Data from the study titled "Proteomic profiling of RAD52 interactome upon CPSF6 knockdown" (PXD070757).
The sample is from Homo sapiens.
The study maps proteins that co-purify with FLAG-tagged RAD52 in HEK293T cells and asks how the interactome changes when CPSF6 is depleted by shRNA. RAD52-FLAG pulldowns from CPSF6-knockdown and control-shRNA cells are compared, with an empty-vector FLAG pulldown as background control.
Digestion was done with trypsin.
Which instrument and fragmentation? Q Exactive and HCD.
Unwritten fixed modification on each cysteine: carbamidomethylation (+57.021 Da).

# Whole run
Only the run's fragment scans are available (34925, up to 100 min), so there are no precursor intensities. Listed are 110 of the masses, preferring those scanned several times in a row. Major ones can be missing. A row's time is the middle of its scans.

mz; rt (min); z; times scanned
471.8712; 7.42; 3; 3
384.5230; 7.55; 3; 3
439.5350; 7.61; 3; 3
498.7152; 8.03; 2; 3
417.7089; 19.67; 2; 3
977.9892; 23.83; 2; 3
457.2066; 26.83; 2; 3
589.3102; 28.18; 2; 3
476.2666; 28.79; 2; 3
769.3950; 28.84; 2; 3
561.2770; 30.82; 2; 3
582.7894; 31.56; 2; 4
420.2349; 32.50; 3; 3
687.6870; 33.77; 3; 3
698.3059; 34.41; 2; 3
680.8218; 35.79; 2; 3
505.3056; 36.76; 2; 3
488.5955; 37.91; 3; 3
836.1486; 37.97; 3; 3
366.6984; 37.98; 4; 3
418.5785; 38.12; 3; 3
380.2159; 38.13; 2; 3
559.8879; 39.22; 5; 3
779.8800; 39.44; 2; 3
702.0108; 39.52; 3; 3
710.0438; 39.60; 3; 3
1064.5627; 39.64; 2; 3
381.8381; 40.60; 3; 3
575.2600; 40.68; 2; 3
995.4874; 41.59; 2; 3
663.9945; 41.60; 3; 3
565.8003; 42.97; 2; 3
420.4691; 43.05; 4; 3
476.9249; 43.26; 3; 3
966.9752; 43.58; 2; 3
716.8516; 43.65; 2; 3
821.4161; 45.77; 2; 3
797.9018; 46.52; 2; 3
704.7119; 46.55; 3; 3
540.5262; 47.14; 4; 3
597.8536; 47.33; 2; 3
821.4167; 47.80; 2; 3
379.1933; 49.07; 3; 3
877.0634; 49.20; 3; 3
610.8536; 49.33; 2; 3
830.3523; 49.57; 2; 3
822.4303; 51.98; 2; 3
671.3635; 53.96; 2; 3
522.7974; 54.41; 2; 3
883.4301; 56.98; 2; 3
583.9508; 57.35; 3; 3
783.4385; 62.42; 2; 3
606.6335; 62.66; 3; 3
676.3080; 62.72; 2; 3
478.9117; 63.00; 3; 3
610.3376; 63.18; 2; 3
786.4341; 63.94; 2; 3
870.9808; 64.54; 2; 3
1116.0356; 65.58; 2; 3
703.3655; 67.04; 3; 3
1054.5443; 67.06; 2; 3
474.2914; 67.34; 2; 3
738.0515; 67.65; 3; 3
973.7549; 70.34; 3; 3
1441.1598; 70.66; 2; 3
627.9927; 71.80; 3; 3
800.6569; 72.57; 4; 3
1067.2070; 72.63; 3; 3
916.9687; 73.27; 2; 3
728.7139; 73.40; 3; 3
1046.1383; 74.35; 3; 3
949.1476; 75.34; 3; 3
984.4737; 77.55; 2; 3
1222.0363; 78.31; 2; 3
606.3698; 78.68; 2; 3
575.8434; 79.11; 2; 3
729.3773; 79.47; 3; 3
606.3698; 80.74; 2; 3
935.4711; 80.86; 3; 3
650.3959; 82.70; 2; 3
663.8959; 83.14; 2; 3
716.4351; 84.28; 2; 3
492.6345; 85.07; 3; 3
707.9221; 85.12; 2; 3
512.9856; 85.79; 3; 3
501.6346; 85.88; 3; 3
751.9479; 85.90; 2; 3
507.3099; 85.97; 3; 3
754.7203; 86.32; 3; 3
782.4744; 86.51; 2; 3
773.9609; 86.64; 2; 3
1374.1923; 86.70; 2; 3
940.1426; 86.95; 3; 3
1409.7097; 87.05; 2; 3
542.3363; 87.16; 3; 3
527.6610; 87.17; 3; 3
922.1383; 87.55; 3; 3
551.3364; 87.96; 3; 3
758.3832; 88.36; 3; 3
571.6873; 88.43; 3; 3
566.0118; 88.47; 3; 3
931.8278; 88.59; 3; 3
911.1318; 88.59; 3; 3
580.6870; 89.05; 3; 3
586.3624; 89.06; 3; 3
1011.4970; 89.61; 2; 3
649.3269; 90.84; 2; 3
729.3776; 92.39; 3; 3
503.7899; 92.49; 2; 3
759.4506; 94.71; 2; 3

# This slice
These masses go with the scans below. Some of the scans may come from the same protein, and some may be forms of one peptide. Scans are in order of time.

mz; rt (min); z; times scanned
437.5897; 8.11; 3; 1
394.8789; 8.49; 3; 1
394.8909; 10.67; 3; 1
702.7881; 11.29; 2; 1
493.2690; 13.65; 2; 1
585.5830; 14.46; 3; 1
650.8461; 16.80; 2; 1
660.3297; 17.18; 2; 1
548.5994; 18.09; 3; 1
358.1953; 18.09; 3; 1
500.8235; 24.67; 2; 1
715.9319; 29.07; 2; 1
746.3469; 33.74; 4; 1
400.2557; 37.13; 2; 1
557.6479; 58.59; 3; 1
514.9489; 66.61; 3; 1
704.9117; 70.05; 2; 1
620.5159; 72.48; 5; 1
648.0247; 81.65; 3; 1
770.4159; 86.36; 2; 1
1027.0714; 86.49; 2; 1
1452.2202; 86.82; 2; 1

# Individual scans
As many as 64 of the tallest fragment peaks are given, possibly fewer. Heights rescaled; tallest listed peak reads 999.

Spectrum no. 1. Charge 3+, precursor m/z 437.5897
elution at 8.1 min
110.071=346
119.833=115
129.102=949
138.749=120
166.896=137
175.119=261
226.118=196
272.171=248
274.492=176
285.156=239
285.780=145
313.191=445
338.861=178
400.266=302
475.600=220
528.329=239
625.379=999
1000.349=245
Peptide call: KQQTTVPQKPR
Conf.: 99%
From: Polymerase delta-interacting protein 3 (POLDIP3, Q9BY77)
Annotated peaks:
175.119	y1+
226.118	internal PQ
272.171	y2+
285.156	b5-H2O++
313.191	y5++
400.266	y3+
528.329	y4+
625.379	y5+

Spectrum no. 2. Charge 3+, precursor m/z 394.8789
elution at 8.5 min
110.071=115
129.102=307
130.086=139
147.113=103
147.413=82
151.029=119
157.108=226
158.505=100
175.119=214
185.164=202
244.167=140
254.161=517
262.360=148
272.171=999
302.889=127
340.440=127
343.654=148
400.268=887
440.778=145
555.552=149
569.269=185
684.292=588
Peptide call: RPAEDDVPRK
Conf.: 98%
From: Transcription elongation factor A protein-like 4 (TCEAL4, Q96EI5)
Annotated peaks:
129.102	y1-H2O+
130.086	y1-NH3+
147.113	y1+
254.161	b2+
400.268	y3+
569.269	b5+
684.292	b6+

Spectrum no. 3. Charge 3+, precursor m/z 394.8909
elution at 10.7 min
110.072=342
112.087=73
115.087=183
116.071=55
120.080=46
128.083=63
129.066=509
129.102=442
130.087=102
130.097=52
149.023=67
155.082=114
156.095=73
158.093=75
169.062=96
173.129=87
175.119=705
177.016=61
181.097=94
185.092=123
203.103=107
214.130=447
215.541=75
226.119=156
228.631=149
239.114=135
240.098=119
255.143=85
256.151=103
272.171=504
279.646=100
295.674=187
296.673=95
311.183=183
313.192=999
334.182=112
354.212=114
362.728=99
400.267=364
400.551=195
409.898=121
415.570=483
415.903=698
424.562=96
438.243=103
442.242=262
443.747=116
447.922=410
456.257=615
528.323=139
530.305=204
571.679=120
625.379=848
Against scan 1, this peptide measures about 128.10 Da lighter. Recurring here: scan 1's y1+, y2+, y3+, y4+, y5+ and y5++.
Peptide call: QQTTVPQKPR
Conf.: 99%
From: Polymerase delta-interacting protein 3 (POLDIP3, Q9BY77)
Annotated peaks:
112.087	imm R-NH3
158.093	y1-NH3+
175.119	y1+
185.092	internal TT-H2O
203.103	internal TT
226.119	internal PQ
239.114	b2-H2O+
240.098	b2-NH3+
255.143	y2-NH3+
256.151	y4-NH3++
272.171	y2+
313.192	y5++
354.212	y6-NH3++
362.728	y6++
400.267	y3+
528.323	y4+
625.379	y5+

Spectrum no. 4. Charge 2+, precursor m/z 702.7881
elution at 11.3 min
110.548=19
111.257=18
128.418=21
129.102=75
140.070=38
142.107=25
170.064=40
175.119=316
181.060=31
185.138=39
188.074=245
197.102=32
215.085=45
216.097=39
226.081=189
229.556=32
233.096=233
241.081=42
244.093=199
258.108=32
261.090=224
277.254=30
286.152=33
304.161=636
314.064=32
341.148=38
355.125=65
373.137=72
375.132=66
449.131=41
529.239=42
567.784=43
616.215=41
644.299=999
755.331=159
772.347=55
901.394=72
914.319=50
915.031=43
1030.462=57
Peptide call: MENEEQPQDER
Conf.: 99%
From: Transcription elongation factor A protein-like 4 (TCEAL4, Q96EI5)
Annotated peaks:
175.119	y1+
216.097	internal EN-CO
226.081	internal EN-H2O
233.096	a2+
244.093	internal EN
258.108	internal EQ
261.090	b2+
286.152	y2-H2O+
304.161	y2+
355.125	internal ENE-H2O
373.137	internal ENE
375.132	b3+
529.239	y4-H2O+
644.299	y5+
755.331	y6-NH3+
772.347	y6+
901.394	y7+
1030.462	y8+

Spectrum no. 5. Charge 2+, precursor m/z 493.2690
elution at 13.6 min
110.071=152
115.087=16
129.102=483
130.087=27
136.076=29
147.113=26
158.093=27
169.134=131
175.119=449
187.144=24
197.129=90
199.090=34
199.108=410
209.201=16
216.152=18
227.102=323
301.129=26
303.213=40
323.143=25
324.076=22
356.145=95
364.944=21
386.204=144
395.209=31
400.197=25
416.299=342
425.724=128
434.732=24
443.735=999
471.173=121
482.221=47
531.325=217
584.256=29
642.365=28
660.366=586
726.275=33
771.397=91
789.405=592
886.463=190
Peptide call: VPEEDLKR
Conf.: 99%
From: T-complex protein 1 subunit eta (CCT7, Q99832)
Annotated peaks:
158.093	y1-NH3+
169.134	a2+
175.119	y1+
197.129	b2+
199.108	internal PE-CO
227.102	internal PE
303.213	y2+
356.145	internal PEE
386.204	y6-H2O++
395.209	y6++
416.299	y3+
434.732	y7-H2O++
443.735	y7++
471.173	internal PEED
531.325	y4+
584.256	internal PEEDL
660.366	y5+
771.397	y6-H2O+
789.405	y6+
886.463	y7+

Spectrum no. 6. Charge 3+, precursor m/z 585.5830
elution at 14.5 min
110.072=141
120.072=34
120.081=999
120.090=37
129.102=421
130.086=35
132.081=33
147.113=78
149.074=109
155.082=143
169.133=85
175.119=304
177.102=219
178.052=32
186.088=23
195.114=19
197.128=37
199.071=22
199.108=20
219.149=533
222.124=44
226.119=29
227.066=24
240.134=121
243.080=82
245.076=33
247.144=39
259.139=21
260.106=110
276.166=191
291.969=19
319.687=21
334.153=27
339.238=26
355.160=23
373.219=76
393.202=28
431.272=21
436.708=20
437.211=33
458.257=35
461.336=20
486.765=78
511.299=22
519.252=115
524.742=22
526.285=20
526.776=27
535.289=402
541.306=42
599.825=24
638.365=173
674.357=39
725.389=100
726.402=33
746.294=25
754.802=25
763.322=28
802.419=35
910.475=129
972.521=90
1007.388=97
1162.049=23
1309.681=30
Peptide call: FVEDEKDEEDNETR
Conf.: 90%
From: Leucine-rich repeat-containing protein 1 (LRRC1, Q9BTT6)
Annotated peaks:
120.081	imm F
175.119	y1+
219.149	a2+
247.144	b2+
259.139	y2-NH3+
276.166	y2+
519.252	y4+
746.294	y6-NH3+
754.802	y12++
763.322	y6+
1007.388	y8+

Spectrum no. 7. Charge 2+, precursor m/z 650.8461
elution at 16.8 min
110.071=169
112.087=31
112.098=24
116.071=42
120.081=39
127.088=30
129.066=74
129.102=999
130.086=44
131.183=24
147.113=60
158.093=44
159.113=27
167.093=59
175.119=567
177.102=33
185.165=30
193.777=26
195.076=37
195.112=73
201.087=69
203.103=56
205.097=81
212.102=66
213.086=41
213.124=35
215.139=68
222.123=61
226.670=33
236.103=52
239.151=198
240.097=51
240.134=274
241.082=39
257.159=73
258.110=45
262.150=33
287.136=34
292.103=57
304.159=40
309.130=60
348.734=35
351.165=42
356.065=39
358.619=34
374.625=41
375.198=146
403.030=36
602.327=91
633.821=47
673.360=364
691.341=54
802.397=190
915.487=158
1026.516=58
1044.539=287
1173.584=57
Peptide call: KQELEAQVAER
Conf.: 99%
From: Trichoplein keratin filament-binding protein (TCHP, Q9BT92)
Annotated peaks:
112.087	imm R-NH3
158.093	y1-NH3+
175.119	y1+
201.087	internal EA
239.151	b2-H2O+
240.097	internal QE-H2O
240.134	b2-NH3+
257.159	b2+
258.110	internal QE
287.136	y2-NH3+
304.159	y2+
375.198	y3+
602.327	y5+
673.360	y6+
802.397	y7+
915.487	y8+
1026.516	y9-H2O+
1044.539	y9+

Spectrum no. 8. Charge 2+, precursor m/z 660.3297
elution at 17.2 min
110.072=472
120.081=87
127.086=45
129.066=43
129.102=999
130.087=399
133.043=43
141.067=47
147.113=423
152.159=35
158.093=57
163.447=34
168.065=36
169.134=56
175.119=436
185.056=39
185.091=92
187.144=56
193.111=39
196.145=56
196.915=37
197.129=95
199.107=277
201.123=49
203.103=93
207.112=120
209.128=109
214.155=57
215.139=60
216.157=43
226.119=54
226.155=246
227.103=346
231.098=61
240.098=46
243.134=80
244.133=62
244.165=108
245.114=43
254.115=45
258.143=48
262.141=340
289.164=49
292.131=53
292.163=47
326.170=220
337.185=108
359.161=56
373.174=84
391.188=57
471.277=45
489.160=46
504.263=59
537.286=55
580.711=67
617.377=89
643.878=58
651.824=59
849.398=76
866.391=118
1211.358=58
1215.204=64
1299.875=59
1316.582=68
Peptide call: KPEVTCTLEDK
Conf.: 99%
From: Transcription elongation factor A protein-like 4 (TCEAL4, Q96EI5)
Annotated peaks:
129.102	y1-H2O+
130.087	y1-NH3+
133.043	imm C(cam)
147.113	y1+
209.128	b2-NH3+
226.155	b2+
244.133	y2-H2O+
245.114	y2-NH3+
262.141	y2+
326.170	internal PEV
337.185	b3-H2O+
373.174	y3-H2O+
391.188	y3+
504.263	y4+
651.824	precursor-NH3++
866.391	y7+

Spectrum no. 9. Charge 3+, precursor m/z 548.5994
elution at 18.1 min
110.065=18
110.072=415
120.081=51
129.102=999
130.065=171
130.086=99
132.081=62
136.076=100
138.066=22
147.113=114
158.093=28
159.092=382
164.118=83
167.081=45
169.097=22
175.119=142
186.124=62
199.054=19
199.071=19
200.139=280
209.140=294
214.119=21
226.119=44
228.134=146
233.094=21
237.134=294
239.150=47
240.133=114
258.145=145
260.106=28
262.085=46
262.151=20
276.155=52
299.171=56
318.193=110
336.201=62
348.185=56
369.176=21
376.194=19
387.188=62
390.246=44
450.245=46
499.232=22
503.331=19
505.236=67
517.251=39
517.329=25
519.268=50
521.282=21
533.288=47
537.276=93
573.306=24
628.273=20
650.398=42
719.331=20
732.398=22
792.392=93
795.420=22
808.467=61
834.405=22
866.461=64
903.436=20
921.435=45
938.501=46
Peptide call: HVVNSWEMQKEEK
Conf.: 99%
From: Trichoplein keratin filament-binding protein (TCHP, Q9BT92)
Annotated peaks:
110.065	b2-H2O++
110.072	imm H
129.102	y1-H2O+
130.086	y1-NH3+
147.113	y1+
159.092	imm W
186.124	internal VN-CO
209.140	a2+
214.119	internal VN
237.134	b2+
258.145	y2-H2O+
260.106	internal MQ
276.155	y2+
318.193	b3-H2O+
336.201	b3+
387.188	y3-H2O+
450.245	b4+
519.268	b5-H2O+
533.288	y4+
537.276	b5+
792.392	y6+
921.435	y7+

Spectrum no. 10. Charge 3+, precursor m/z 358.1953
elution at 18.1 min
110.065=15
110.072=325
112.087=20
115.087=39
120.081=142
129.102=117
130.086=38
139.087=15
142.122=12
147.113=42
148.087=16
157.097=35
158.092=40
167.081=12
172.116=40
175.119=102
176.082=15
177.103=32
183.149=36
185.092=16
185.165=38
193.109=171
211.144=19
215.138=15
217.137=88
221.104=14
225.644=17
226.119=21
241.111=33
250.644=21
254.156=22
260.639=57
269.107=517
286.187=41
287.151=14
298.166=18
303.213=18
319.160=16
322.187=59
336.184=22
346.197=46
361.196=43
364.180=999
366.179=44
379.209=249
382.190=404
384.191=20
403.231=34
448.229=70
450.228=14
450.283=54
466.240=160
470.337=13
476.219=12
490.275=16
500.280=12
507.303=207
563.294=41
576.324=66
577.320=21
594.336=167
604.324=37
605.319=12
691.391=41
Peptide call: HMLPSGFRK
Conf.: 99%
From: Large ribosomal subunit protein eL32 (RPL32, P62910)
Annotated peaks:
110.072	imm H
112.087	imm R-NH3
120.081	imm F
129.102	y1-H2O+
130.086	y1-NH3+
147.113	y1+
157.097	internal PS-CO
167.081	internal PS-H2O
183.149	internal LP-CO
185.092	internal PS
211.144	internal LP
225.644	y3++
241.111	a2+
254.156	y4++
269.107	b2+
286.187	y2-NH3+
303.213	y2+
346.197	y6++
361.196	internal GFR
364.180	b3-H2O+
382.190	b3+
448.229	internal SGFR
450.283	y3+
490.275	y4-NH3+
507.303	y4+
576.324	y5-H2O+
594.336	y5+
691.391	y6+

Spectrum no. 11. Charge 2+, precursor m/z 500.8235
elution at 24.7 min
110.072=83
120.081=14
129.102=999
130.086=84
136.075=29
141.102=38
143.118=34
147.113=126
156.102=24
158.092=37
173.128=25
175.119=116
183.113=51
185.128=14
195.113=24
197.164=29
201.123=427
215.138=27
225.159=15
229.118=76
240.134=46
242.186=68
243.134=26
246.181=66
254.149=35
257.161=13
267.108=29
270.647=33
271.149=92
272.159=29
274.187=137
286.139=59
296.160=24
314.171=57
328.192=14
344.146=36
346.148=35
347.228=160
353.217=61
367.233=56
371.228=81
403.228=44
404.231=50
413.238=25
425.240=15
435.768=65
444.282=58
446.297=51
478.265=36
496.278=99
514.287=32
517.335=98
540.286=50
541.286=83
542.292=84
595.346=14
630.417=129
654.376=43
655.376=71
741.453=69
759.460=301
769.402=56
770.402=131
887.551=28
Peptide call: IKEIAVTVK
Conf.: 99%
From: T-complex protein 1 subunit eta (CCT7, Q99832)
Annotated peaks:
129.102	y1-H2O+
130.086	y1-NH3+
147.113	y1+
215.138	y4-NH3++
225.159	b2-NH3+
242.186	b2+
246.181	y2+
254.149	internal AVT-H2O
272.159	internal AVT
296.160	internal EIA-H2O
314.171	internal EIA
347.228	y3+
353.217	b3-H2O+
371.228	b3+
413.238	internal EIAV
435.768	y8-NH3++
444.282	y8++
446.297	y4+
517.335	y5+
630.417	y6+
741.453	y7-H2O+
759.460	y7+
887.551	y8+

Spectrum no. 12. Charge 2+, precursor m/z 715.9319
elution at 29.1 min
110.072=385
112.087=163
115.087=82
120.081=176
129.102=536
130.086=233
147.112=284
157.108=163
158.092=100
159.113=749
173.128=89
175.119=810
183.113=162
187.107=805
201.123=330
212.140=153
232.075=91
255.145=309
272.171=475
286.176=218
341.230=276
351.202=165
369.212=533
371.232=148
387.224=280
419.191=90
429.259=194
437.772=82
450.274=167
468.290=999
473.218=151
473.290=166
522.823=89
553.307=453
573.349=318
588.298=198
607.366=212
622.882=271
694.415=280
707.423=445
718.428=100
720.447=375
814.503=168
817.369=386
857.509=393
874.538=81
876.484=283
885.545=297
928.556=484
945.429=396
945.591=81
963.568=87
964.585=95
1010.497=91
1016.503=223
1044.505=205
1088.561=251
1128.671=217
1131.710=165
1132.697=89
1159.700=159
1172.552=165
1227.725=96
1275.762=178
Peptide call: SVVTVAHLRPVPR
Conf.: 99%
From: E3 ubiquitin-protein ligase NRDP1 (RNF41, Q9H4P4)
Annotated peaks:
110.072	imm H
112.087	imm R-NH3
157.108	y1-H2O+
158.092	y1-NH3+
159.113	a2+
173.128	internal VT-CO
175.119	y1+
183.113	internal VT-H2O
187.107	b2+
201.123	internal VT
255.145	y2-NH3+
272.171	y2+
286.176	b3+
369.212	b4-H2O+
387.224	b4+
429.259	y7-NH3++
437.772	y7++
468.290	y4+
473.290	y8++
522.823	y9++
573.349	y10++
607.366	y5-NH3+
622.882	y11++
707.423	precursor-NH3++
720.447	y6-NH3+
857.509	y7-NH3+
874.538	y7+
928.556	y8-NH3+
963.568	b9+
1128.671	y10-NH3+
1159.700	b11+
1227.725	y11-NH3+

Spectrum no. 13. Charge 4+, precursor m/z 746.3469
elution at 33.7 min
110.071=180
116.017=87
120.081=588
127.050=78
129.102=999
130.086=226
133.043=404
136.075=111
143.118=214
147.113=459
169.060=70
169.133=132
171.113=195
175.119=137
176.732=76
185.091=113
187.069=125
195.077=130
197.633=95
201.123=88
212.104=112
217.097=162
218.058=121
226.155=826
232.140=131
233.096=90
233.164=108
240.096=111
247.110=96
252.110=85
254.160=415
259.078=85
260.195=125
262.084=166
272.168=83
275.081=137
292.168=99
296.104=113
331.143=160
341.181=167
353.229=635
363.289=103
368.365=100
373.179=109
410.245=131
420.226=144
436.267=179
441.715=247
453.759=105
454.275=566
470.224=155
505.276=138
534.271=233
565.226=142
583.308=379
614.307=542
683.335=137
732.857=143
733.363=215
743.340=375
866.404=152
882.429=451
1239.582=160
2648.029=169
Peptide call: RPVTCEQGCGLEMPKDELPNHNCIK
Conf.: 99%
From: E3 ubiquitin-protein ligase NRDP1 (RNF41, Q9H4P4)
Annotated peaks:
110.071	imm H
129.102	y1-H2O+
130.086	y1-NH3+
133.043	imm C(cam)
147.113	y1+
254.160	b2+
260.195	y2+
275.081	internal GCG
331.143	internal CGL
341.181	internal PKD
353.229	b3+
420.226	y3+
436.267	b4-H2O+
441.715	y7++
454.275	b4+
470.224	internal PKDE
534.271	y4+
583.308	internal PKDEL
614.307	b5+
732.857	y12++
733.363	y12++ M+1
743.340	b6+
882.429	y7+
1239.582	y10+

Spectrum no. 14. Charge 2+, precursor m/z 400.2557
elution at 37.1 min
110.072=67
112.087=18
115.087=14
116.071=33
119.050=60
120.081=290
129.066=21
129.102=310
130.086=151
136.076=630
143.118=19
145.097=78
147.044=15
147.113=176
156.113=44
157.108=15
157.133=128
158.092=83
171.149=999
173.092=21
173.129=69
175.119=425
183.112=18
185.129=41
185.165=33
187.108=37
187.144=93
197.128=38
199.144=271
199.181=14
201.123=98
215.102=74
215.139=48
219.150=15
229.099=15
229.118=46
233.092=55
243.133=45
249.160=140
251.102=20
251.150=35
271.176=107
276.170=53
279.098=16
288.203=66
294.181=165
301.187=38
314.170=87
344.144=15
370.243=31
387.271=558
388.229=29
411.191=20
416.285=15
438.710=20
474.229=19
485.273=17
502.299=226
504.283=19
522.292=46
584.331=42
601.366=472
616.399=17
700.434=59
Peptide call: VVVDVLR
Conf.: 99%
From: Amyloid protein-binding protein 2 (APPBP2, Q92624)
Annotated peaks:
112.087	imm R-NH3
157.108	y1-H2O+
158.092	y1-NH3+
171.149	a2+
175.119	y1+
187.108	internal VD-CO
199.144	b2+
215.102	internal VD
271.176	y2-NH3+
288.203	y2+
301.187	y5++
314.170	internal VVD
370.243	y3-NH3+
387.271	y3+
485.273	y4-NH3+
502.299	y4+
601.366	y5+
700.434	y6+

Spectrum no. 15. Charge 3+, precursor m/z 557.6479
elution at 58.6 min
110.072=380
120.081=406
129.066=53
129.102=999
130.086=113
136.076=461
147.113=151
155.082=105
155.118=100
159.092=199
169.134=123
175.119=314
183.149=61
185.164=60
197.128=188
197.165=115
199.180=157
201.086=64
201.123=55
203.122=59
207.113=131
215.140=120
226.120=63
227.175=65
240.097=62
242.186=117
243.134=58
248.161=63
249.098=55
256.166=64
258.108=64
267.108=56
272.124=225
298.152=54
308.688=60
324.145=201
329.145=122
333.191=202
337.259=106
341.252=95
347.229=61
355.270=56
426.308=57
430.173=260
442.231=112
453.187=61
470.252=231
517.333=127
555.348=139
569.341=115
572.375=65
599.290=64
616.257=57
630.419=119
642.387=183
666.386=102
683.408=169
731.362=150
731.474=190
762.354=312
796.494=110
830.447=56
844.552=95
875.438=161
Peptide call: KLIAEQLLYEHWK
Conf.: 99%
From: Trichoplein keratin filament-binding protein (TCHP, Q9BT92)
Annotated peaks:
110.072	imm H
129.102	y1-H2O+
130.086	y1-NH3+
136.076	imm Y
147.113	y1+
159.092	imm W
169.134	b3-H2O++
242.186	b2+
329.145	internal AEQ
333.191	y2+
337.259	b3-H2O+
355.270	b3+
426.308	b4+
430.173	internal YEH
442.231	internal IAEQ
453.187	internal EHW
470.252	y3+
555.348	b5+
599.290	y4+
666.386	b6-NH3+
683.408	b6+
762.354	y5+
796.494	b7+
875.438	y6+
Probably co-isolated: GDVLTIVAVTK/2 at m/z 558.34, with y2+ 248.161, b3+ 272.124, y3+ 347.229, y5+ 517.333, y6+ 630.419, y8+ 844.552

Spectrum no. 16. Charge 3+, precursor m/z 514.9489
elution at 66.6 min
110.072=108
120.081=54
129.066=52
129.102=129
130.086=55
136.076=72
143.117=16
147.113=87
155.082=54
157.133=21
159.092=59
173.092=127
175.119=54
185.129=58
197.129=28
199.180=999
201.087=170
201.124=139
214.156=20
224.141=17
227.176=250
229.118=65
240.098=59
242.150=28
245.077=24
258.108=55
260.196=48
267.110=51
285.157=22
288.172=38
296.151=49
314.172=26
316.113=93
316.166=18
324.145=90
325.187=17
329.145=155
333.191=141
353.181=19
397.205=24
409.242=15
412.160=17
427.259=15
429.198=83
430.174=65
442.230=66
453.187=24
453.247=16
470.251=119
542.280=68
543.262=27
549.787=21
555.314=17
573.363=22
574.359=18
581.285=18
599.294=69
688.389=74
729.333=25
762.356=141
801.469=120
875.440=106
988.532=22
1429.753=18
Against scan 15, this peptide measures about 128.10 Da lighter. Shared peaks include that scan's y1+, y2+, y3+, y4+, y5+ and y6+. Moved by the same mass: that scan's b3+ to 227.176 (b2+ here), b5+ to 427.259 (b4+ here), b6+ to 555.314 (b5+ here).
Peptide call: LIAEQLLYEHWK
Conf.: 99%
From: Trichoplein keratin filament-binding protein (TCHP, Q9BT92)
Annotated peaks:
110.072	imm H
129.102	y1-H2O+
130.086	y1-NH3+
136.076	imm Y
147.113	y1+
157.133	internal IA-CO
159.092	imm W
173.092	internal AE-CO
185.129	internal IA
199.180	a2+
201.087	internal AE
214.156	internal QL-CO
227.176	b2+
240.098	internal EQ-H2O
242.150	internal QL
258.108	internal EQ
267.110	internal EH
296.151	internal HW-CO
314.172	internal IAE
316.166	y2-NH3+
324.145	internal HW
329.145	internal AEQ
333.191	y2+
409.242	b4-H2O+
412.160	internal YEH-H2O
427.259	b4+
430.174	internal YEH
442.230	internal IAEQ
453.187	internal EHW
470.251	y3+
549.787	y8-H2O++
555.314	b5+
581.285	y4-H2O+
599.294	y4+
762.356	y5+
875.440	y6+
988.532	y7+
1429.753	y11+

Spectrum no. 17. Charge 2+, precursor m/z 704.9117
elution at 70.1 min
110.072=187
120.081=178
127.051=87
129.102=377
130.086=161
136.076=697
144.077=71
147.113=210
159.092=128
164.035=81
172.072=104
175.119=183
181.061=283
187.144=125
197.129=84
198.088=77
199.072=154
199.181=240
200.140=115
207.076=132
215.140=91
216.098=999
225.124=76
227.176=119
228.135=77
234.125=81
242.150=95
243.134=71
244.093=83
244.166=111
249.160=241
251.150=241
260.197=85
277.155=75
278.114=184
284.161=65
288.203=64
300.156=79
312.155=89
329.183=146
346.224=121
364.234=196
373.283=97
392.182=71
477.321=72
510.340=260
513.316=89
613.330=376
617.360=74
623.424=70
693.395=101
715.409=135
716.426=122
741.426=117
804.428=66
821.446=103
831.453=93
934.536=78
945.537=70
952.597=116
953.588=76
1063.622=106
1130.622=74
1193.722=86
Peptide call: SQLQDTLIHLIK
Conf.: 99%
From: mRNA-decapping enzyme 1A (DCP1A, Q9NPI6)
Annotated peaks:
110.072	imm H
129.102	y1-H2O+
130.086	y1-NH3+
147.113	y1+
198.088	b2-H2O+
199.072	b2-NH3+
216.098	b2+
260.197	y2+
312.155	b3-NH3+
329.183	b3+
364.234	internal LIH
373.283	y3+
477.321	internal LIHL
510.340	y4+
623.424	y5+
1063.622	y9-NH3+
1193.722	y10+

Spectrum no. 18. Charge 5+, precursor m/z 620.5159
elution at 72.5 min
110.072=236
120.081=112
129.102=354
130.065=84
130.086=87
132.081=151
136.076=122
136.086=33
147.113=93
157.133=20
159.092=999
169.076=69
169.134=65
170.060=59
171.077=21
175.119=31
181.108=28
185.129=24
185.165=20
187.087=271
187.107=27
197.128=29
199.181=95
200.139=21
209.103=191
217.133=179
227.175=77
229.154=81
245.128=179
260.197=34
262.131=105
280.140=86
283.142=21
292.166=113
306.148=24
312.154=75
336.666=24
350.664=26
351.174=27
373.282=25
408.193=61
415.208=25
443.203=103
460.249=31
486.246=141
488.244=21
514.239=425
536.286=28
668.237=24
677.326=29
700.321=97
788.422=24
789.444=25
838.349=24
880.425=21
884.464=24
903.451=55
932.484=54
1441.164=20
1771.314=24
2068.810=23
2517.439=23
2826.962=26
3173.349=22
Peptide call: HAAYAWPFYKPVDASALGLHDYHDIIK
Conf.: 90%
From: Bromodomain-containing protein 2 (BRD2, P25440)
Annotated peaks:
110.072	imm H
120.081	imm F
129.102	y1-H2O+
130.086	y1-NH3+
136.076	imm Y
147.113	y1+
157.133	internal AL-CO
159.092	imm W
169.134	internal PV-CO
181.108	a2+
185.129	internal AL
197.128	internal PV
199.181	internal II-CO
209.103	b2+
217.133	internal PF-CO
227.175	internal II
245.128	internal PF
260.197	y2+
262.131	b3-H2O+
280.140	b3+
292.166	internal YK
312.154	internal PVD
350.664	b6++
373.282	y3+
408.193	internal PFY
415.208	a4+
443.203	b4+
486.246	a5+
514.239	b5+
536.286	internal PFYK
700.321	b6+
788.422	y6+
903.451	y7+
932.484	y17++

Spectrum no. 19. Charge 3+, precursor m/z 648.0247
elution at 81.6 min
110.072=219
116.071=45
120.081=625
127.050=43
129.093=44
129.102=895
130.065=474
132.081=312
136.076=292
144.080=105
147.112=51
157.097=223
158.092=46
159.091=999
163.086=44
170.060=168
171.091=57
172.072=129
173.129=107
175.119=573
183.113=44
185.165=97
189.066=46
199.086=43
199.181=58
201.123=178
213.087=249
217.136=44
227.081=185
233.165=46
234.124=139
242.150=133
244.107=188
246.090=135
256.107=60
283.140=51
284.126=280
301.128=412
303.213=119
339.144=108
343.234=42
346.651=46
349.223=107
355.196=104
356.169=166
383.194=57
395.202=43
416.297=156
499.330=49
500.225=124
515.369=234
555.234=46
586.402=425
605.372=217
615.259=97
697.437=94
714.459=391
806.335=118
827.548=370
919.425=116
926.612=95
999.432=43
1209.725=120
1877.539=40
Peptide call: WGGMISTPDAVLQAVIKR
Conf.: 99%
From: E3 ubiquitin-protein ligase NRDP1 (RNF41, Q9H4P4)
Annotated peaks:
158.092	y1-NH3+
159.091	imm W
173.129	internal IS-CO
175.119	y1+
183.113	internal IS-H2O
201.123	internal IS
213.087	internal PD
242.150	internal LQ
244.107	b2+
246.090	internal GGM
284.126	internal PDA
301.128	b3+
303.213	y2+
349.223	y6-NH3++
383.194	internal PDAV
416.297	y3+
499.330	y9++
515.369	y4+
586.402	y5+
605.372	y11++
697.437	y6-NH3+
714.459	y6+
827.548	y7+
926.612	y8+
1209.725	y11+

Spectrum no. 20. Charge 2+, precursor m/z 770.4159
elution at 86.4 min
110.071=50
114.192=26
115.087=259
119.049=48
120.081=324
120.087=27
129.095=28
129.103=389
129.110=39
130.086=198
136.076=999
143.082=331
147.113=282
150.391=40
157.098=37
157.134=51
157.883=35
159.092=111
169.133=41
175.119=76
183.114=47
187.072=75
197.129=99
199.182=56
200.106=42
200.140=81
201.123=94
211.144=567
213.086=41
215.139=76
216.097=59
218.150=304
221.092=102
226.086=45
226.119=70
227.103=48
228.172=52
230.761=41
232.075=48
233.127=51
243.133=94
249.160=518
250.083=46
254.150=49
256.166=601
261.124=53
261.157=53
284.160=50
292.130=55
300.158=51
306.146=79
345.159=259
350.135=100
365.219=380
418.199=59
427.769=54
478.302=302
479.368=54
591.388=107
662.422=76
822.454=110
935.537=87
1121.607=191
Peptide call: AALYGELCALLFAK
Conf.: 99%
From: Amyloid protein-binding protein 2 (APPBP2, Q92624)
Annotated peaks:
115.087	a2+
120.081	imm F
129.103	y1-H2O+
130.086	y1-NH3+
136.076	imm Y
143.082	b2+
147.113	y1+
187.072	internal GE
200.140	y2-H2O+
201.123	y2-NH3+
215.139	internal EL-CO
218.150	y2+
221.092	internal YG
228.172	a3+
232.075	internal CA
243.133	internal EL
256.166	b3+
261.157	internal LF
300.158	internal GEL
345.159	internal LCA
350.135	internal YGE
365.219	y3+
478.302	y4+
591.388	y5+
662.422	y6+
822.454	y7+
935.537	y8+
1121.607	y10+

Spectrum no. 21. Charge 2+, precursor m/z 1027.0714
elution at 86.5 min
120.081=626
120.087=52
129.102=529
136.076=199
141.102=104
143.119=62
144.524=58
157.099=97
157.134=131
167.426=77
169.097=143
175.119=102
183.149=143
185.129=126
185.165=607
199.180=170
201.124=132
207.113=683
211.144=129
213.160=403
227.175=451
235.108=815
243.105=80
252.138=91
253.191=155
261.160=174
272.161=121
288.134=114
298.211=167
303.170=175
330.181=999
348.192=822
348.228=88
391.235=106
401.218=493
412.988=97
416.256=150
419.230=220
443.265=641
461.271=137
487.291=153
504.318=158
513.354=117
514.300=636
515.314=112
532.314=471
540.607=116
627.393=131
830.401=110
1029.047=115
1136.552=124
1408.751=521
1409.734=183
Peptide call: SFLLALPAPLVTPEASAEAR
Conf.: 90%
From: Phosphatidylinositol 3-kinase regulatory subunit beta (PIK3R2, O00459)
Annotated peaks:
120.081	imm F
141.102	internal PA-CO
157.134	internal LA-CO
169.097	internal PA
175.119	y1+
183.149	internal LP-CO
185.129	internal LA
185.165	internal LV-CO
199.180	internal LL-CO
201.124	internal VT
207.113	a2+
211.144	internal LP
213.160	internal LV
227.175	internal LL
235.108	b2+
261.160	internal FL
298.211	internal LLA
330.181	b3-H2O+
348.192	b3+
443.265	b4-H2O+
461.271	b4+
504.318	a5+
514.300	b5-H2O+
532.314	b5+
627.393	b6-H2O+
830.401	y8+
1408.751	y14+

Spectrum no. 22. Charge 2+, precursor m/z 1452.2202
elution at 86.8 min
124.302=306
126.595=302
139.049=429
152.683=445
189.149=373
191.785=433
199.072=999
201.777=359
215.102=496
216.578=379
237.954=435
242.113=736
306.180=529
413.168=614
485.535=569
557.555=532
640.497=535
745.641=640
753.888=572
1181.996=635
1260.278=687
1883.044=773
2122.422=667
Peptide call: not identified

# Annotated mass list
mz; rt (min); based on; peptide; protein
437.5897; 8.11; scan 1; KQQTTVPQKPR; POLDIP3
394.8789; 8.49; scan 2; RPAEDDVPRK; TCEAL4
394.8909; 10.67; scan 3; QQTTVPQKPR; POLDIP3
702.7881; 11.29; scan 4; MENEEQPQDER; TCEAL4
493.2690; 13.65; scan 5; VPEEDLKR; CCT7
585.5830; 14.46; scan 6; FVEDEKDEEDNETR; LRRC1
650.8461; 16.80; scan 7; KQELEAQVAER; TCHP
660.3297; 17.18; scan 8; KPEVTCTLEDK; TCEAL4
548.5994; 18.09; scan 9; HVVNSWEMQKEEK; TCHP
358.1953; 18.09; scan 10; HMLPSGFRK; RPL32
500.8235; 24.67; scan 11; IKEIAVTVK; CCT7
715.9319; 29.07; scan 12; SVVTVAHLRPVPR; RNF41
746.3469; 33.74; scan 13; RPVTCEQGCGLEMPKDELPNHNCIK; RNF41
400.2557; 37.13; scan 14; VVVDVLR; APPBP2
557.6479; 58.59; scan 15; KLIAEQLLYEHWK; TCHP
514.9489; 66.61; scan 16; LIAEQLLYEHWK; TCHP
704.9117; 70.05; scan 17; SQLQDTLIHLIK; DCP1A
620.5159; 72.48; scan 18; HAAYAWPFYKPVDASALGLHDYHDIIK; BRD2
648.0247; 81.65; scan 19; WGGMISTPDAVLQAVIKR; RNF41
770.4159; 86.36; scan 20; AALYGELCALLFAK; APPBP2
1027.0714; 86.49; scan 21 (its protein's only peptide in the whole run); SFLLALPAPLVTPEASAEAR; PIK3R2 (rests on one peptide)
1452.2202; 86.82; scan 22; unlabelled; -

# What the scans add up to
- Scans 1 and 3: 2 peptides of Polymerase delta-interacting protein 3 (POLDIP3, Q9BY77). These scans cover residues 102-112 of its 421 residues.
- Scans 2, 4 and 8: 3 peptides of Transcription elongation factor A protein-like 4 (TCEAL4, Q96EI5). These scans cover residues 18-39 and 116-125 of its 215 residues.
- Scans 5 and 11: 2 peptides of T-complex protein 1 subunit eta (CCT7, Q99832). These scans cover residues 136-144 and 314-321 of its 543 residues.
- Scans 7, 9, 15 and 16: 4 peptides of Trichoplein keratin filament-binding protein (TCHP, Q9BT92). These scans cover residues 132-144, 161-173 and 434-444 of its 498 residues.
- Scans 12, 13 and 19: 3 peptides of E3 ubiquitin-protein ligase NRDP1 (RNF41, Q9H4P4). These scans cover residues 58-70, 112-136 and 214-231 of its 317 residues.
- Scans 14 and 20: 2 peptides of Amyloid protein-binding protein 2 (APPBP2, Q92624). These scans cover residues 206-219 and 244-250 of its 585 residues.